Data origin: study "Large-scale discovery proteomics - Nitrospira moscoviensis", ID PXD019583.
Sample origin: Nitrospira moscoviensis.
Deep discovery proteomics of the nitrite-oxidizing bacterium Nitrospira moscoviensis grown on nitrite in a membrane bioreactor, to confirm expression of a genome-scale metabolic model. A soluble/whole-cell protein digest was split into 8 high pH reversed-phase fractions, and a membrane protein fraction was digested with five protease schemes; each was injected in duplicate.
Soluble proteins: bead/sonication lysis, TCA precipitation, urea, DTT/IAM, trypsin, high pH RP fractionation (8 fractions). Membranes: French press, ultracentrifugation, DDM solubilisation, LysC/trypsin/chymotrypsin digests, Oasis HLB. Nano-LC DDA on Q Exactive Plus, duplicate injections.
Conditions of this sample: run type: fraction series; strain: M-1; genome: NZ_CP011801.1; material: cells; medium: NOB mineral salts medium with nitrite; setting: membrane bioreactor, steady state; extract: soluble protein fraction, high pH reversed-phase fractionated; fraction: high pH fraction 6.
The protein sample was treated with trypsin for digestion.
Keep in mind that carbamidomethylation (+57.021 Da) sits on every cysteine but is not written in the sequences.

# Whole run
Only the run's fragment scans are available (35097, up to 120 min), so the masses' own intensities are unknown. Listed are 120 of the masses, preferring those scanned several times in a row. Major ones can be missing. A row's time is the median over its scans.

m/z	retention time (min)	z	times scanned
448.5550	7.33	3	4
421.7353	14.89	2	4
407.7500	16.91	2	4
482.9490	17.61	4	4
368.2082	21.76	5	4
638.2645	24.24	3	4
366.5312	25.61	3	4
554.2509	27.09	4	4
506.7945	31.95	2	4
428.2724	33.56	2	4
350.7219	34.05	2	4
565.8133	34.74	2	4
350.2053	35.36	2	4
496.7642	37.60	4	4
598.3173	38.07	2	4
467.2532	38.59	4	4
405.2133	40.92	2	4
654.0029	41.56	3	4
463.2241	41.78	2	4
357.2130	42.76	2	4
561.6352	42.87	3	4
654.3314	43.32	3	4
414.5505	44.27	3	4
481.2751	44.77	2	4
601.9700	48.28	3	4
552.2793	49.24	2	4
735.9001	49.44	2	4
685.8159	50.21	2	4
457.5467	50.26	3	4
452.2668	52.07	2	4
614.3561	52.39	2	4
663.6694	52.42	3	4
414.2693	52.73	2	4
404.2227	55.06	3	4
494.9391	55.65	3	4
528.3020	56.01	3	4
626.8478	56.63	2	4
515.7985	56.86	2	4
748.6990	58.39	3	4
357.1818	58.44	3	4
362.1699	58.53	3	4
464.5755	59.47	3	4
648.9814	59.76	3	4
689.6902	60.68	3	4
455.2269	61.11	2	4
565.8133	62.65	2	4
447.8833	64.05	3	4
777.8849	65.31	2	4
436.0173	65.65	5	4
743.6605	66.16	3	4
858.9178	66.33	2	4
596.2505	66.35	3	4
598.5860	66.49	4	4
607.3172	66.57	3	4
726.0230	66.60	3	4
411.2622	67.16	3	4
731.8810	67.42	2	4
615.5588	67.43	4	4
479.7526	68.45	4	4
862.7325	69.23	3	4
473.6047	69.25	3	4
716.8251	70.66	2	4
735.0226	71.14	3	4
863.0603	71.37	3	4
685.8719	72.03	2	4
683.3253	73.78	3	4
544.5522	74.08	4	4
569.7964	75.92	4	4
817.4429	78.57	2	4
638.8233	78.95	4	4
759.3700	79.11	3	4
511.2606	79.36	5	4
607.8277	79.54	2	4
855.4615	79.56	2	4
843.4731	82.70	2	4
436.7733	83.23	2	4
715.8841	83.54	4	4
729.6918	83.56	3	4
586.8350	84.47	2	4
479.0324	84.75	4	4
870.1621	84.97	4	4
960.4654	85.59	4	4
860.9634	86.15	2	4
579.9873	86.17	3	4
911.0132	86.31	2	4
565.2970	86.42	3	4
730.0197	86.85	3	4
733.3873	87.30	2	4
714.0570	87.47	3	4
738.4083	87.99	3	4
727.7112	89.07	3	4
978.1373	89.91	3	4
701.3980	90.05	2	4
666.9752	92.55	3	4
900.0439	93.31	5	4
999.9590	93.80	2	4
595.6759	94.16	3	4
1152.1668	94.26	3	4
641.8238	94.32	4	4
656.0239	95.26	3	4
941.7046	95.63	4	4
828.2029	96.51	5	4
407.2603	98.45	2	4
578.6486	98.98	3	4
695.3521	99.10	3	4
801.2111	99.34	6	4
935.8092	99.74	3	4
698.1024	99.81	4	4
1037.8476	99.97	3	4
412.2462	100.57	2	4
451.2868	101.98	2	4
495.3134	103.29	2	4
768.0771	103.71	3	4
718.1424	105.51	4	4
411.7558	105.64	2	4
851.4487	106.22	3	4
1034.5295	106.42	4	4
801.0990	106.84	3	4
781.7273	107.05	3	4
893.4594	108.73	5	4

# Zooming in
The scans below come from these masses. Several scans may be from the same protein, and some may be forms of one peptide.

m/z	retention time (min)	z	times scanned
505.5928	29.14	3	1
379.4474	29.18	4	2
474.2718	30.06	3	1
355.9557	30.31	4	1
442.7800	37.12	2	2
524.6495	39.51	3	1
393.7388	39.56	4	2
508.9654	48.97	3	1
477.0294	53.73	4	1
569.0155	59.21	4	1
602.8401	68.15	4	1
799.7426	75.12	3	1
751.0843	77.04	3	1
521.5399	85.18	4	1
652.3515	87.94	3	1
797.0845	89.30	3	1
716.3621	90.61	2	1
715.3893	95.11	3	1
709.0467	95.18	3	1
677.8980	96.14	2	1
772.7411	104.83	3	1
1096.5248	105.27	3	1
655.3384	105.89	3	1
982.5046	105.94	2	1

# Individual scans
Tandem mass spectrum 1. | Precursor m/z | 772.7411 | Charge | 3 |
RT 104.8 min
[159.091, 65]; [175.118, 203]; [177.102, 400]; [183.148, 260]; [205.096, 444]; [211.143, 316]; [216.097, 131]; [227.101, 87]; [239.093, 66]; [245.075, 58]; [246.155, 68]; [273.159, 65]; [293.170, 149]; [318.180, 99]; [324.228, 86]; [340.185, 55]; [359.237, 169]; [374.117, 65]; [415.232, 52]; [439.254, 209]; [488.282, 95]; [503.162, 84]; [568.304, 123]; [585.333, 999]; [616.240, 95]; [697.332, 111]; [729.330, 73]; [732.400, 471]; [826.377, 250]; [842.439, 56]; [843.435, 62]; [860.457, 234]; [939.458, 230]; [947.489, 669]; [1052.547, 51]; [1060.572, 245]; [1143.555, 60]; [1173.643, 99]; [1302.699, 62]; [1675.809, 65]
Top hit: GFLPLIDEEELLSQFPELAR (confidence 99%)
Ions assigned: y5 (585.333), y8 (947.489), y6 (732.400), b2 (205.096), a2 (177.102), internal-LP (211.143), internal-LP-CO (183.148), y9 (1060.572), y7 (860.457), internal-PLID (439.254), y1 (175.118), y3 (359.237), y5++ (293.170), internal-SQ (216.097), y5-NH3 (568.304), internal-PLIDEE (697.332), b3 (318.180), y4 (488.282), internal-PE (227.101), internal-LPL (324.228), internal-DEEE (503.162), y2 (246.155), y14 (1675.809), internal-DEE (374.117), y7-NH3 (843.435), y11 (1302.699), b10 (1143.555), internal-DE (245.075), internal-PEL (340.185), b4 (415.232)

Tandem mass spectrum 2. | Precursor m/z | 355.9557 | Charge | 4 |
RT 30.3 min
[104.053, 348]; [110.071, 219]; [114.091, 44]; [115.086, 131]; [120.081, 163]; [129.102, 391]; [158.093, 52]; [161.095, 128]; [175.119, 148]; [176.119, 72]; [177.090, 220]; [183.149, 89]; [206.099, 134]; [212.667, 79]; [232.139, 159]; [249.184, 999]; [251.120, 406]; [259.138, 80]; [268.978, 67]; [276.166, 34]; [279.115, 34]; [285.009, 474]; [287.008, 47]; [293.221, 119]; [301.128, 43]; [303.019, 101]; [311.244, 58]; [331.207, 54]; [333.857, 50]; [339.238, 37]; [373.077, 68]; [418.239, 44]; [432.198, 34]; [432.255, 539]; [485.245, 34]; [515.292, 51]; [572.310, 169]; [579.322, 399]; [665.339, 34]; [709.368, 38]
Top hit: LKPLPYHGPSVGR (confidence 99%)
Ions assigned: imm H (110.071), y6 (572.310), y2 (232.139), y1 (175.119), a3 (311.244), y3 (331.207), y1-NH3 (158.093), y5 (515.292), y4 (418.239), y7 (709.368), b3 (339.238), y9++ (485.245)

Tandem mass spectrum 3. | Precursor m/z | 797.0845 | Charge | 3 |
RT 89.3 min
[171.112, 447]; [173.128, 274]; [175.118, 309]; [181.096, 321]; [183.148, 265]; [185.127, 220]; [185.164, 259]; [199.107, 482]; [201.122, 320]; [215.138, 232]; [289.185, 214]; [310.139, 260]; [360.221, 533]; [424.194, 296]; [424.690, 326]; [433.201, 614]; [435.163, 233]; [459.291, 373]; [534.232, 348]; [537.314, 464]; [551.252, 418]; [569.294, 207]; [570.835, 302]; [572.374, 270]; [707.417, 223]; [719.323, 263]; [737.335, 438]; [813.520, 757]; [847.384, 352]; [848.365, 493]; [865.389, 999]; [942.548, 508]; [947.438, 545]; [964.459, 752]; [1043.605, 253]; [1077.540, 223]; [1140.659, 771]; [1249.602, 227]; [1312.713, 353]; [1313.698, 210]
Top hit: QEHGVWQVIGDPTEGALLVAAAK (confidence 99%)
Ions assigned: b7 (865.389), y12 (1140.659), y9 (813.520), b8 (964.459), b7++ (433.201), b8-NH3 (947.438), y4 (360.221), y10 (942.548), b7-NH3 (848.365), internal-PT (199.107), internal-IG (171.112), b6 (737.335), b5 (551.252), y5 (459.291), y14 (1312.713), b7-H2O (847.384), b5-NH3 (534.232), b7-NH3++ (424.690), internal-PT-H2O (181.096), y2-NH3 (201.122), y12++ (570.835), b7-H2O++ (424.194), y6 (572.374), b6-H2O (719.323), y11 (1043.605), b4-NH3 (435.163), b11 (1249.602), b9 (1077.540), internal-AL (185.127), y3 (289.185), internal-PTEGAL (569.294)

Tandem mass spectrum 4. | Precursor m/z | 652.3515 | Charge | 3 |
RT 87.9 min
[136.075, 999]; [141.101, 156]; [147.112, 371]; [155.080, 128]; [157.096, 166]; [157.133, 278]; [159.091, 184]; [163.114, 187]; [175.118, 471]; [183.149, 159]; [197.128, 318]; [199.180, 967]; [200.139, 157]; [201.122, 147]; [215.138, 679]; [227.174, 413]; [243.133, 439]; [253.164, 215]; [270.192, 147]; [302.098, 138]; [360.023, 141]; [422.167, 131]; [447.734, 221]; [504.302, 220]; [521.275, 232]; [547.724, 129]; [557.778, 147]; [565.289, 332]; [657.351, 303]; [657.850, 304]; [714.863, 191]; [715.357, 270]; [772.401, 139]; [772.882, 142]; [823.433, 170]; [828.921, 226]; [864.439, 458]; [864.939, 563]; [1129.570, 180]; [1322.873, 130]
Top hit: LLALDDALPIMQEAERR as its M+1 isotope (confidence 90%)
Ions assigned: a2 (199.180), y15++ iso1 (864.939), y1 (175.118), y15++ (864.439), b2 (227.174), y9++ (565.289), y11++ iso1 (657.850), y11++ (657.351), y14++ (828.921), y12++ (714.863), y9 (1129.570), internal-DDA (302.098)

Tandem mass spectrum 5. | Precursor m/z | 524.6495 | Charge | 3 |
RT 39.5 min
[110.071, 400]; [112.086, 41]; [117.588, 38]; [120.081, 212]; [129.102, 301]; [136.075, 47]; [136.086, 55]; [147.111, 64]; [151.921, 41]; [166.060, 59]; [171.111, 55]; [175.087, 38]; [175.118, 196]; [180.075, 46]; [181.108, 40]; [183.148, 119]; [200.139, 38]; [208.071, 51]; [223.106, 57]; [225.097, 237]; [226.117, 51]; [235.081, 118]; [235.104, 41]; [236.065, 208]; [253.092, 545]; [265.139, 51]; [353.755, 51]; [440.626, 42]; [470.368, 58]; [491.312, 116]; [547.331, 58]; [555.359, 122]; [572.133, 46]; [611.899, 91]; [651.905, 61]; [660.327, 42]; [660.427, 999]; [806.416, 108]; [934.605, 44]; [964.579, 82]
Top hit: DHPLKPLRVEVLR (confidence 90%)
Ions assigned: y11++ (660.427), b2 (253.092), imm H (110.071), a2 (225.097), y1 (175.118), y9++ (555.359), b2-H2O (235.081), y8++ (491.312), y10++ (611.899), imm R-NH3 (112.086)

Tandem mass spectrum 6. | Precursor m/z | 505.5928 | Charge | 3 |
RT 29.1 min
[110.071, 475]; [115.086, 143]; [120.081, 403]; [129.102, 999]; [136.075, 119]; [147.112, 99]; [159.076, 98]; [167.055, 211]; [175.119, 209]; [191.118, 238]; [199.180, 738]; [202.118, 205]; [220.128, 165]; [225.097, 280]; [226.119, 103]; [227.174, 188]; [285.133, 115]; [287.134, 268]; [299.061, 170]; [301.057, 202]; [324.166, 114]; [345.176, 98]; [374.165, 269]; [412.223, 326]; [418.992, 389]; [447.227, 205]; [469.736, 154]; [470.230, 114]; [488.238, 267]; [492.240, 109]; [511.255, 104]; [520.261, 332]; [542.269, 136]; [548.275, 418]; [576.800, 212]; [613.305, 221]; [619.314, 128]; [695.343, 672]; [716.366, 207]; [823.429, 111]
Top hit: AFSHVAVSPSHFTK (confidence 90%)
Ions assigned: y1-H2O (129.102), imm H (110.071), imm F (120.081), a2 (191.118), b6 (613.305), y6 (716.366), b5 (542.269), y5 (619.314), b10++ (492.240), y1 (147.112)

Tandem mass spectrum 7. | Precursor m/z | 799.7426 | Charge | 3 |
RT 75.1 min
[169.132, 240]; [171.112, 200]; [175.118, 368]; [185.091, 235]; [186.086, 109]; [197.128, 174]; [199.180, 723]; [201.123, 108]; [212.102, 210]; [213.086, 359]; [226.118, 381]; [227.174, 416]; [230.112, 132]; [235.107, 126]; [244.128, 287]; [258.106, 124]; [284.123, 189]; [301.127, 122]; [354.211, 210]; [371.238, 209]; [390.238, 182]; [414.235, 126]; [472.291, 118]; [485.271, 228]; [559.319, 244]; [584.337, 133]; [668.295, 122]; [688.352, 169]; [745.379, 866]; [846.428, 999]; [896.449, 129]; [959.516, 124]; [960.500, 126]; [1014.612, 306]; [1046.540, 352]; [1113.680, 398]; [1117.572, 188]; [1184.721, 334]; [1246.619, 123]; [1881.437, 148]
Top hit: LIYAANFQTQEASLTGESTPVR as its M+1 isotope (confidence 95%)
Ions assigned: y8 (846.428), y7 (745.379), a2 (199.180), b2 (227.174), y1 (175.118), y10 (1046.540), y5 (559.319), internal-PV-CO (169.132), internal-QT-H2O (212.102), y3-NH3 (354.211), y3 (371.238), y11 (1117.572), b3 (390.238), internal-PV (197.128), y6 (688.352), internal-QT (230.112), internal-YA (235.107), internal-QE (258.106), y9 (959.516), y12 (1246.619), y4 (472.291), internal-AN (186.086), internal-SL (201.123)

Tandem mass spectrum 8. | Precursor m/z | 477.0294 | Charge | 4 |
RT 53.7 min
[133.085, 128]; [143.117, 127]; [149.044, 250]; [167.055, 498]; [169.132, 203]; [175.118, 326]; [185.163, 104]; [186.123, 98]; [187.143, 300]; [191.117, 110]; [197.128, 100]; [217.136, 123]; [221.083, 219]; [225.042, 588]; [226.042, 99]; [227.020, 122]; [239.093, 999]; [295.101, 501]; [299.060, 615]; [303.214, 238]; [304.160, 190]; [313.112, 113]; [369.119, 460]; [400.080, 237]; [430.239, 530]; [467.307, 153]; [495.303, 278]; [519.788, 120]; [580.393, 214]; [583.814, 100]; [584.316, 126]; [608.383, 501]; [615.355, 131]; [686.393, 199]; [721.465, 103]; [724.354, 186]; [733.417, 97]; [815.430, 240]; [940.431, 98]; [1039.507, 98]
Top hit: GRPIALLQQIEAGKPGTR (confidence 90%)
Ions assigned: y4 (430.239), b6 (608.383), y1 (175.118), b5 (495.303), y8 (815.430), a6 (580.393), y7 (686.393), a5 (467.307), y6 (615.355), y11-NH3++ (584.316), y10-H2O++ (519.788), b7 (721.465), y11-H2O++ (583.814)

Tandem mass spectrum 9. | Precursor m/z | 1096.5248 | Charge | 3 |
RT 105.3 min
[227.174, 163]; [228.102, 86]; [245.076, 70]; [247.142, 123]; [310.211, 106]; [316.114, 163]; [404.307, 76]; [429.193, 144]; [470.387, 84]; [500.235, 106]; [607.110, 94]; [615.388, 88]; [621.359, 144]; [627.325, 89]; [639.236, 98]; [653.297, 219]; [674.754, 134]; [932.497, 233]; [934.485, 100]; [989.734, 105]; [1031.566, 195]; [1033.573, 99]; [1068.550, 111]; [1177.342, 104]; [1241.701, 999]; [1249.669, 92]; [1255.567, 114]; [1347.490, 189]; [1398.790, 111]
Top hit: SGCSAYDCEFVALAEDLGVPLVTTDQQVLK as its M+2 isotope (confidence 60%)
Ions assigned: y11 (1241.701), y8 (932.497), y9 (1031.566), b12 (1347.490), internal-AED (316.114), internal-LAED (429.193), y11++ (621.359), internal-FV (247.142), internal-VPL (310.211), internal-ED (245.076)

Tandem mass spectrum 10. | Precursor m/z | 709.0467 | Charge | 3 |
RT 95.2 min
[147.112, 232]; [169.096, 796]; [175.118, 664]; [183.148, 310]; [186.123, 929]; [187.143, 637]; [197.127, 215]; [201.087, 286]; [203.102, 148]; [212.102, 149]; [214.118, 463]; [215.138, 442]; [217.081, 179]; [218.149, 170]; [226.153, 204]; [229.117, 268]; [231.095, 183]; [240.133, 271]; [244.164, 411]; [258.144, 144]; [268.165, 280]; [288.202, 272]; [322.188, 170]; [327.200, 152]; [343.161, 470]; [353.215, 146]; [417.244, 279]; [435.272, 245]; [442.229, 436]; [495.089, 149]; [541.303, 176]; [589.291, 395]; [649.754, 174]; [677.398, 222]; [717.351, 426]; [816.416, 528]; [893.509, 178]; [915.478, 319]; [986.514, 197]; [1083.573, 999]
Top hit: NVEVVLGTVMPAVVQGDELR (confidence 99%)
Ions assigned: y10 (1083.573), a2 (186.123), internal-PA (169.096), y1 (175.118), y7 (816.416), b3 (343.161), b2 (214.118), b4 (442.229), y6 (717.351), y5 (589.291), y8 (915.478), internal-PAV (268.165), y3 (417.244), y2 (288.202), internal-GTV-H2O (240.133), internal-VE (229.117), y9 (986.514), b9-H2O (893.509), b5 (541.303), internal-VVQ (327.200), internal-GTV (258.144)

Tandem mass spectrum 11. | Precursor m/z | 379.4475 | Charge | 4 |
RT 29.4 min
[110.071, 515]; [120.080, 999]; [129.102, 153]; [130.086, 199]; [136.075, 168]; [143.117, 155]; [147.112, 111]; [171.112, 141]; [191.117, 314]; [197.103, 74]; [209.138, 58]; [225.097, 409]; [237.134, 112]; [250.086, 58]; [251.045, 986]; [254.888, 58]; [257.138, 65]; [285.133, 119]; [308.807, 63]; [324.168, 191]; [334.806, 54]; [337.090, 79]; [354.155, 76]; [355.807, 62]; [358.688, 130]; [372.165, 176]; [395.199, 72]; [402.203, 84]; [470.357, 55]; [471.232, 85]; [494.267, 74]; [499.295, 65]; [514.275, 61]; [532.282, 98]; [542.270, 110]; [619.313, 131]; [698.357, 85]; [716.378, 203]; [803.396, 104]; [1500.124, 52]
The same neutral mass as scan 6, in a different charge state and at about the same time. Shared peaks include scan 6's b5, y1, y5 and y6.
Top hit: AFSHVAVSPSHFTK (confidence 90%)
Ions assigned: imm F (120.080), imm H (110.071), internal-SH (225.097), a2 (191.117), y6 (716.378), y1-NH3 (130.086), internal-FSH (372.165), internal-VA-CO (143.117), y1-H2O (129.102), internal-VA (171.112), y5 (619.313), y6++ (358.688), internal-HF (285.133), internal-HV (237.134), y1 (147.112), b5 (542.270), y7 (803.396), y4 (532.282), internal-FSHV (471.232), y6-H2O (698.357), y7++ (402.203), internal-FSH-H2O (354.155), internal-SH-CO (197.103), internal-SHVA (395.199), internal-HF-CO (257.138), y4-H2O (514.275), internal-HV-CO (209.138)

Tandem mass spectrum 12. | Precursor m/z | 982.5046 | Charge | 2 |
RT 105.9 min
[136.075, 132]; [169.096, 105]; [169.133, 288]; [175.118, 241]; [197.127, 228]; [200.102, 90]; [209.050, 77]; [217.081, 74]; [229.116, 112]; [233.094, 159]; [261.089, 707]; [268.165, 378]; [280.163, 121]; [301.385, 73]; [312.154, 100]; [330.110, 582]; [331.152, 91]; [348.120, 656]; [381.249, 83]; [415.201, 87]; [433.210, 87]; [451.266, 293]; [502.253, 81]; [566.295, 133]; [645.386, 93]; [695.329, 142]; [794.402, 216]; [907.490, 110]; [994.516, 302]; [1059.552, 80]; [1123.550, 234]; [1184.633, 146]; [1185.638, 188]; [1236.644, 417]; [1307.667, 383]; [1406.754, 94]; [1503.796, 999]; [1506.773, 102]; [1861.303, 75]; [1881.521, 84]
Top hit: MESLPVALESLVEDIYR (confidence 99%)
Ions assigned: y13 (1503.796), b2 (261.089), b3 (348.120), b3-H2O (330.110), y10 (1236.644), y11 (1307.667), internal-PVA (268.165), y8 (994.516), y3 (451.266), internal-PV-CO (169.133), y1 (175.118), y9 (1123.550), internal-PV (197.127), y6 (794.402), a2 (233.094), y5 (695.329), y4 (566.295), imm Y (136.075), internal-VE (229.116), y7 (907.490), y12 (1406.754), internal-LPVA (381.249), internal-ES (217.081)

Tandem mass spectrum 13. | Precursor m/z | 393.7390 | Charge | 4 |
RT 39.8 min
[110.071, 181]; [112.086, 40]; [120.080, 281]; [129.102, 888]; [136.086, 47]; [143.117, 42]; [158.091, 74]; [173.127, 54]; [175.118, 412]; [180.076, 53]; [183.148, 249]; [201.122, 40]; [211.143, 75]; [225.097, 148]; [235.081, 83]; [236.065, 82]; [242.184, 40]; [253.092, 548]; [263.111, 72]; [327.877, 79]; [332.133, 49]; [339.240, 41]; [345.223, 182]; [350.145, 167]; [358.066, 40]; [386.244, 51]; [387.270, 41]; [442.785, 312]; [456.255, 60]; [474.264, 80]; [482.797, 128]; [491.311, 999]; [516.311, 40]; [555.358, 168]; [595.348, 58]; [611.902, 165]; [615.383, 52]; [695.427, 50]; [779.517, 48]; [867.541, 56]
The same neutral mass as scan 5, at another charge and at about the same time. Recurring here: that scan's b2, y1, y8++, y9++ and y10++.
Top hit: DHPLKPLRVEVLR (confidence 99%)
Ions assigned: y8++ (491.311), b2 (253.092), y1 (175.118), y7++ (442.785), internal-PL-CO (183.148), imm H (110.071), y9++ (555.358), b3 (350.145), y10++ (611.902), a2 (225.097), y8-NH3++ (482.797), b2-H2O (235.081), y8+++ (327.877), internal-PL (211.143), y1-NH3 (158.091), y7-NH3 (867.541), y5 (615.383), y6++ (386.244), b3-H2O (332.133), internal-PLK (339.240), y3 (387.270), imm R-NH3 (112.086), internal-LK (242.184), y4 (516.311)

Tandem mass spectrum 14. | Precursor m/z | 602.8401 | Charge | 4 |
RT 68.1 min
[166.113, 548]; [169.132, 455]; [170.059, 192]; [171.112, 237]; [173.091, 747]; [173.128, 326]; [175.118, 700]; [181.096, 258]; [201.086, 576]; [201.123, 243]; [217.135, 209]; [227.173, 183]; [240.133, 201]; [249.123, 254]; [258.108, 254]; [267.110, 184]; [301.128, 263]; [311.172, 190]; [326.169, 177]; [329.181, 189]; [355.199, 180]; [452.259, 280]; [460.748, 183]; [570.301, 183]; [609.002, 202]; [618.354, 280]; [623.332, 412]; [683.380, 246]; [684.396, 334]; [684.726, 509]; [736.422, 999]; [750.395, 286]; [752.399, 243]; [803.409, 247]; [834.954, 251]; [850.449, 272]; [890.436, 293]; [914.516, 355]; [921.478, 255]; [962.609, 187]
Top hit: AEGVLIRPAAALPVEIYSPERR as its M+1 isotope (confidence 85%)
Ions assigned: y20+++ (736.422), a2 (173.091), y1 (175.118), b2 (201.086), y2++ (166.113), y18+++ iso1 (684.726), y10++ (623.332), y18+++ (684.396), b3 (258.108), y15++ (834.954), y16+++ (609.002), internal-PAA (240.133), internal-PAAA (311.172), internal-LI (227.173), y7++ (460.748), internal-PVE (326.169)

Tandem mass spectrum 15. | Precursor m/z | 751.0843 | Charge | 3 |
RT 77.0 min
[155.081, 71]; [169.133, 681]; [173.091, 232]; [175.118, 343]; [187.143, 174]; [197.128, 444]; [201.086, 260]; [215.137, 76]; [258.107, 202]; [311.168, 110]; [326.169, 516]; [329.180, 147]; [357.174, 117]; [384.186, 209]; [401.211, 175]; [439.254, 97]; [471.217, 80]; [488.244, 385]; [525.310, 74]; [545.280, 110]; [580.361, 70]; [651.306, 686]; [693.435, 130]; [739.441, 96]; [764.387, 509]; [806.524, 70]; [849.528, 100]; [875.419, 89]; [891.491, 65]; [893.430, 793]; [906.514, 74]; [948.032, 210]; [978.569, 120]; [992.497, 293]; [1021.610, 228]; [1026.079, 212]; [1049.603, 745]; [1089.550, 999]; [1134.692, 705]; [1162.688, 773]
Top hit: AEGVLIRPAAALPVEIYSPER (confidence 99%)
Ions assigned: y9 (1089.550), y7 (893.430), b12 (1162.688), b11 (1049.603), a12 (1134.692), y5 (651.306), internal-PV-CO (169.133), internal-PVE (326.169), y6 (764.387), internal-PV (197.128), y4 (488.244), y1 (175.118), y8 (992.497), b2 (201.086), a2 (173.091), a11 (1021.610), y19++ (1026.079), y17++ (948.032), y3-NH3 (384.186), b3 (258.107), y3 (401.211), a4 (329.180), b10 (978.569), b4 (357.174), internal-PAAA (311.168), y9++ (545.280), internal-LPVE (439.254), b7 (739.441), y7-H2O (875.419), y4-NH3 (471.217), b11++ (525.310), y16++ (891.491)

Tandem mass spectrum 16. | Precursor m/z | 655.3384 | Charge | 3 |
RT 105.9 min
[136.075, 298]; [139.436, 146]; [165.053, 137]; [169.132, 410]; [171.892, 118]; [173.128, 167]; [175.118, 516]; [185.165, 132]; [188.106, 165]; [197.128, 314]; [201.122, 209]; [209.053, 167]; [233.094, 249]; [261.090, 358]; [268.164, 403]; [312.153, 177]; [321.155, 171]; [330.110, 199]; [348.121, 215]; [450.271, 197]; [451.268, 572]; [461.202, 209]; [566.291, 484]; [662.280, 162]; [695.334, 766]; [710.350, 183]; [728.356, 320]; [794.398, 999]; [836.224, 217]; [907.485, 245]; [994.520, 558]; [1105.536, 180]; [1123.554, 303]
The same neutral mass as scan 12, at another charge and at about the same time. Recurring here: that scan's y1, y3, y4, y5, y6, y7, y8 and y9.
Top hit: MESLPVALESLVEDIYR (confidence 99%)
Ions assigned: y6 (794.398), y5 (695.334), y3 (451.268), y8 (994.520), y1 (175.118), y4 (566.291), internal-PV-CO (169.132), internal-PVA (268.164), b2 (261.090), b7 (728.356), internal-PV (197.128), y9 (1123.554), imm Y (136.075), a2 (233.094), y7 (907.485), b3 (348.121), internal-SL (201.122), b4 (461.202), b3-H2O (330.110), b7-H2O (710.350), y9-H2O (1105.536), y2-NH3 (321.155), internal-SL-CO (173.128)

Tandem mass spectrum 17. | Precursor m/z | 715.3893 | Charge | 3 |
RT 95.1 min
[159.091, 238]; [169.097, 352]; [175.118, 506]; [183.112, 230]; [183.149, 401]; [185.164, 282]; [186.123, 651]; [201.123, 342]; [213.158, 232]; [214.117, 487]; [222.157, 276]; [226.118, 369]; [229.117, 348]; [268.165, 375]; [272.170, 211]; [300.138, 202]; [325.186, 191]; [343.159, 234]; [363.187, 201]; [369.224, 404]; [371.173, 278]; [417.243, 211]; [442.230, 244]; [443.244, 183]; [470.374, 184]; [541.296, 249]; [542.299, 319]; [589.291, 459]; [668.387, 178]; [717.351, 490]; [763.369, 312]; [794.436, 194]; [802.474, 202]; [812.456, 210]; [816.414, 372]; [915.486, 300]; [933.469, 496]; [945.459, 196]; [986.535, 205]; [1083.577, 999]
Top hit: NVEVVLGTVM(ox)PAVVQGDELR as its M+3 isotope (confidence 90%)
Ions assigned: y10 (1083.577), a2 (186.123), y1 (175.118), y6 (717.351), b2 (214.117), y5 (589.291), internal-PAV (268.165), y7 (816.414), internal-PA (169.097), internal-VE (229.117), internal-TV (201.123), y10++ (542.299), y8 (915.486), internal-VL-CO (185.164), b5 (541.296), b4 (442.230), b3 (343.159), internal-VL (213.158), internal-TV-H2O (183.112), y3 (417.243), b8 (812.456), y9 (986.535), b8-H2O (794.436)

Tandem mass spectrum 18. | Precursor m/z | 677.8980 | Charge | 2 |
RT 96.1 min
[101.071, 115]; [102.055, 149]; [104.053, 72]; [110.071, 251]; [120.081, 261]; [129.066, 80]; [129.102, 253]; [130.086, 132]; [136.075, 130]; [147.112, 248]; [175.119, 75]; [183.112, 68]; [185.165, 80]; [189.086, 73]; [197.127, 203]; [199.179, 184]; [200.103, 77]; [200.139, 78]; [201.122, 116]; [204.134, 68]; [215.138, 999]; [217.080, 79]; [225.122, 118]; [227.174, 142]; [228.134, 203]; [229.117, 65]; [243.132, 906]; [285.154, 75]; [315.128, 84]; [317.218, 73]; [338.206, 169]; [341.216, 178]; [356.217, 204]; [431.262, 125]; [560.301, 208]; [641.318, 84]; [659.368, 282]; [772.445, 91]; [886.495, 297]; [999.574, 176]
Top hit: ELLLNLVENAVK (confidence 99%)
Ions assigned: a2 (215.138), b2 (243.132), y8 (886.495), y6 (659.368), y1-H2O (129.102), y1 (147.112), y5 (560.301), b3 (356.217), internal-LN (228.134), internal-LL-CO (199.179), internal-LLN (341.216), y9 (999.574), b3-H2O (338.206), a1 (102.055), internal-LL (227.174), y1-NH3 (130.086), y4 (431.262), b2-H2O (225.122), internal-VE-CO (201.122), y7 (772.445), internal-ENA (315.128), internal-LN-CO (200.139), internal-NAV (285.154), y3 (317.218), internal-VE (229.117)

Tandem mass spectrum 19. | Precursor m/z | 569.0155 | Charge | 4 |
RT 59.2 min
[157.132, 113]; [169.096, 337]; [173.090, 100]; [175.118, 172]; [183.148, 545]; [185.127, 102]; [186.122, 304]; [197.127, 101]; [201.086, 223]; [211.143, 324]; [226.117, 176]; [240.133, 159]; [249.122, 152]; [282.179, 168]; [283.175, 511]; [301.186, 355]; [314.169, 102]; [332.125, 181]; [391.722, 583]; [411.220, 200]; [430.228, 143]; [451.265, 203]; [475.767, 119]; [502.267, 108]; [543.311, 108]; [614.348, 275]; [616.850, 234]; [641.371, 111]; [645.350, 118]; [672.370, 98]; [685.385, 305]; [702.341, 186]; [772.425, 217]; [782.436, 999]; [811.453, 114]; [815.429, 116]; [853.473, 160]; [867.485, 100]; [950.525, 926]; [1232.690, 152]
Top hit: unknown

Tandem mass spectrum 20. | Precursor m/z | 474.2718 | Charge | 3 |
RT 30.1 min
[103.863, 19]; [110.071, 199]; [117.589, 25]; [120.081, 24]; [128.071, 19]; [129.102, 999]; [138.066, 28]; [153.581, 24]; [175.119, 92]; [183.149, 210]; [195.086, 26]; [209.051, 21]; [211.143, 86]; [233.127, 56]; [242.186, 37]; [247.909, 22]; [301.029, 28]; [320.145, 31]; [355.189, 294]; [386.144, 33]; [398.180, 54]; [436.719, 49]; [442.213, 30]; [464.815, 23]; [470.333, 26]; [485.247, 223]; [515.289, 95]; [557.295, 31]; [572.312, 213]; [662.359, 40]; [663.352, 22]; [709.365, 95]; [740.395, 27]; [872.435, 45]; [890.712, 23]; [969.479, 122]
The same neutral mass as scan 2, in a different charge state and at about the same time. Recurring here: that scan's y1, y5, y6, y7 and y9++.
Top hit: LKPLPYHGPSVGR (confidence 99%)
Ions assigned: y7++ (355.189), y9++ (485.247), y6 (572.312), internal-PL-CO (183.149), imm H (110.071), y9 (969.479), y5 (515.289), y7 (709.365), y1 (175.119), internal-PL (211.143), internal-PYH (398.180), y8++ (436.719), y8 (872.435), b2 (242.186), internal-HG (195.086)

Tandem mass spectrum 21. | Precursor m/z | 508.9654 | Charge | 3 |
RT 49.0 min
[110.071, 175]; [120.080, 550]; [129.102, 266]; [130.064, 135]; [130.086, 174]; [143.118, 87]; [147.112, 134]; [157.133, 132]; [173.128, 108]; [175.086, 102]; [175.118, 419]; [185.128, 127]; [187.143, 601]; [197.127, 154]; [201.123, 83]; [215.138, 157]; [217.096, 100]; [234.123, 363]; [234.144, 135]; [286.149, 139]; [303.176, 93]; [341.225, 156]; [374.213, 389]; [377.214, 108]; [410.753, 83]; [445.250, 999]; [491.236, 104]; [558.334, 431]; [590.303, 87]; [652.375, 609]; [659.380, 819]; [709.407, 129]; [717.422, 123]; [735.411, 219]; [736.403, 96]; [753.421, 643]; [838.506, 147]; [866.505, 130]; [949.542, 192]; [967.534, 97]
Top hit: ALRPVDTITLAAQR (confidence 99%)
Ions assigned: y4 (445.250), y6 (659.380), b7 (753.421), b6 (652.375), internal-TI-CO (187.143), y5 (558.334), y1 (175.118), y3 (374.213), b7-H2O (735.411), b9-H2O (949.542), internal-TI (215.138), b3 (341.225), internal-PV (197.127), a8 (838.506), y2-NH3 (286.149), a2 (157.133), b8 (866.505), b2 (185.128), b7++ (377.214), y2 (303.176)

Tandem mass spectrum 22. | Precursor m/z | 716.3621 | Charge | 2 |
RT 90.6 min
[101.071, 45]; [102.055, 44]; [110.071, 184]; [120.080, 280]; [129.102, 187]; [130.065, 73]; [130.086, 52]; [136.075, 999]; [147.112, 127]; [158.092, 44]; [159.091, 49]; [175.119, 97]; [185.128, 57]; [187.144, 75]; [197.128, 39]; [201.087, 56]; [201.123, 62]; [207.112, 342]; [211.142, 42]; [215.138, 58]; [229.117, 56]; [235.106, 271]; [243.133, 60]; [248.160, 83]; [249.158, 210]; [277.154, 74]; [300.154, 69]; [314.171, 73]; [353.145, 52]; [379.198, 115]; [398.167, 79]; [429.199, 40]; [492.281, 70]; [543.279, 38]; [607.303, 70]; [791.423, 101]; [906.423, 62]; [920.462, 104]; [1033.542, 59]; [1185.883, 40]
Top hit: AYYLEALDLMTK as its M+1 isotope (confidence 99%)
Ions assigned: imm Y (136.075), a2 (207.112), b2 (235.106), internal-YL-CO (249.158), y1-H2O (129.102), y1 (147.112), y3 (379.198), y8 (920.462), y7 (791.423), y2 (248.160), b3 (398.167), internal-YL (277.154), internal-LEA (314.171), y5 (607.303), y4 (492.281), internal-ALD (300.154), internal-LD-CO (201.123), internal-LE (243.133), y9 (1033.542), internal-LE-CO (215.138), internal-AL (185.128), internal-LD (229.117), internal-EA (201.087), y1-NH3 (130.086), imm E (102.055)

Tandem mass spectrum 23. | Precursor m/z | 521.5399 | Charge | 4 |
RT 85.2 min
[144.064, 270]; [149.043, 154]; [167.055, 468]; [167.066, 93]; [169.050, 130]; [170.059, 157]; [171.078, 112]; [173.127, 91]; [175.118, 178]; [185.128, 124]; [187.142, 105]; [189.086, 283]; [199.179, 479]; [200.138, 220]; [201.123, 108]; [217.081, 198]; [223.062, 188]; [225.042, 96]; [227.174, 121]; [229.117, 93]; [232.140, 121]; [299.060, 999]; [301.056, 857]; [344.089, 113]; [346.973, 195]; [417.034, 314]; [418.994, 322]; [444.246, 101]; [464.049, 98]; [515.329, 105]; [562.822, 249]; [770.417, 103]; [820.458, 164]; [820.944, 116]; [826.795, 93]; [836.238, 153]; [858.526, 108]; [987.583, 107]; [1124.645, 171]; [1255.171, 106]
Top hit: IIDTSDLTVHELRDLLTK as its M+1 isotope (confidence 90%)
Ions assigned: a2 (199.179), y9++ (562.822), y9 (1124.645), y14++ (820.458), b2 (227.174), y7 (858.526), y8 (987.583)

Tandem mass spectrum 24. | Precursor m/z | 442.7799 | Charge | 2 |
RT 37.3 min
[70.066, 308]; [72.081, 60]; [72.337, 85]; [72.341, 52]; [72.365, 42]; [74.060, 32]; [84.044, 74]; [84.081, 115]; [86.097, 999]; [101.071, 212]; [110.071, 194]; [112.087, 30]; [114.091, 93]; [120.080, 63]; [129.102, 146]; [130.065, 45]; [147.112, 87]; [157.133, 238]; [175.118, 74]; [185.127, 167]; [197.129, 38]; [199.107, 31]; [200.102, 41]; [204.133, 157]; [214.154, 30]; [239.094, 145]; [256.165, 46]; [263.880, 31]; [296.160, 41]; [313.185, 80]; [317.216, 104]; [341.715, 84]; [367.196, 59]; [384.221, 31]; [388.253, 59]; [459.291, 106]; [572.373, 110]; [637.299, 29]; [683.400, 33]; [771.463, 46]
Top hit: LAQLAALGK (confidence 99%)
Ions assigned: imm L/I (86.097), a2 (157.133), imm Q (101.071), b2 (185.127), y2 (204.133), y1-H2O (129.102), imm K-NH3 (84.081), y6 (572.373), y5 (459.291), y3 (317.216), y1 (147.112), b3 (313.185), imm Q-NH3 (84.044), y4 (388.253), internal-LAA (256.165), y8 (771.463), b3-NH3 (296.160), internal-AQ (200.102), y7-NH3 (683.400), internal-AQLA (384.221)

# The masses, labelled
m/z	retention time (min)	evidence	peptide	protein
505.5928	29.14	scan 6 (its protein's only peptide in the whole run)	AFSHVAVSPSHFTK	PIN domain-containing protein (A0A0K2GKS3) (rests on one peptide)
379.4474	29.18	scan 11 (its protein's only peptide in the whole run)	AFSHVAVSPSHFTK	PIN domain-containing protein (A0A0K2GKS3) (rests on one peptide)
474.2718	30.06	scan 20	LKPLPYHGPSVGR	Antitoxin (A0A0K2GFD6)
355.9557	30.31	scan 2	LKPLPYHGPSVGR	Antitoxin (A0A0K2GFD6)
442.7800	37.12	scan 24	LAQLAALGK	Antitoxin (A0A0K2GFD6)
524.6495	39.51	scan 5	DHPLKPLRVEVLR	ecfE
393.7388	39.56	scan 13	DHPLKPLRVEVLR	ecfE
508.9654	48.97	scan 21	ALRPVDTITLAAQR	cztS
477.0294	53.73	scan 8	GRPIALLQQIEAGKPGTR	Antitoxin (A0A0K2GFD6)
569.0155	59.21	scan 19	unassigned	-
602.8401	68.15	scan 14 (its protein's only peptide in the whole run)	AEGVLIRPAAALPVEIYSPERR as its M+1 isotope	SpoVT-AbrB domain-containing protein (A0A0K2GF10) (rests on one peptide)
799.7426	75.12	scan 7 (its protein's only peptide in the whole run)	LIYAANFQTQEASLTGESTPVR as its M+1 isotope	yloB (rests on one peptide)
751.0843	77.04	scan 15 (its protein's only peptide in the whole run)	AEGVLIRPAAALPVEIYSPER	SpoVT-AbrB domain-containing protein (A0A0K2GF10) (rests on one peptide)
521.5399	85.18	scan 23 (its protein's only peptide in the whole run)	IIDTSDLTVHELRDLLTK as its M+1 isotope	Uncharacterized protein (A0A0K2G9N9) (rests on one peptide)
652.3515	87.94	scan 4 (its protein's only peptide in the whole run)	LLALDDALPIMQEAERR as its M+1 isotope	PIN domain-containing protein (A0A0K2GKS3) (rests on one peptide)
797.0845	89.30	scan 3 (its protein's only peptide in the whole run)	QEHGVWQVIGDPTEGALLVAAAK	yloB (rests on one peptide)
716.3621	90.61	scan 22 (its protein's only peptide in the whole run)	AYYLEALDLMTK as its M+1 isotope	Uncharacterized protein (A0A0K2G9X2) (rests on one peptide)
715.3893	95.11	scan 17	NVEVVLGTVM(ox)PAVVQGDELR as its M+3 isotope	cztS
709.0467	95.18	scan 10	NVEVVLGTVMPAVVQGDELR	cztS
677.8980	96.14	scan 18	ELLLNLVENAVK	cztS
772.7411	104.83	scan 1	GFLPLIDEEELLSQFPELAR	cztS
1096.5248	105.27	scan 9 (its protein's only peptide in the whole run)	SGCSAYDCEFVALAEDLGVPLVTTDQQVLK as its M+2 isotope (uncertain)	PIN domain-containing protein (A0A0K2GKS3), if the peptide is right (rests on one peptide)
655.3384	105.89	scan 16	MESLPVALESLVEDIYR	cztS
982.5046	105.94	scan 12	MESLPVALESLVEDIYR	cztS

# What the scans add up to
- Scans 1, 10, 12, 16, 17, 18 and 21: 5 peptides of histidine kinase (cztS, A0A0K2G7R8). These scans cover residues 57-76, 189-202, 311-327, 337-356 and 359-370 of its 467 residues.
- Scans 2, 8, 20 and 24: 3 peptides of Antitoxin (NITMOv2_3282, A0A0K2GFD6). These scans cover residues 32-49, 53-61 and 73-85 of its 94 residues.
- Scans 3 and 7: 2 peptides of Calcium-transporting ATPase (yloB, A0A0K2GI47). These scans cover residues 163-184 and 421-443 of its 924 residues.
- Scans 4, 6 and 11: 2 peptides of PIN domain-containing protein (NITMOv2_4859, A0A0K2GKS3). These scans cover residues 54-70 and 120-133 of its 133 residues. Scan 9 may belong here too.
- Scans 14 and 15: 2 peptides of SpoVT-AbrB domain-containing protein (NITMOv2_3142, A0A0K2GF10). These scans cover residues 38-59 of its 98 residues.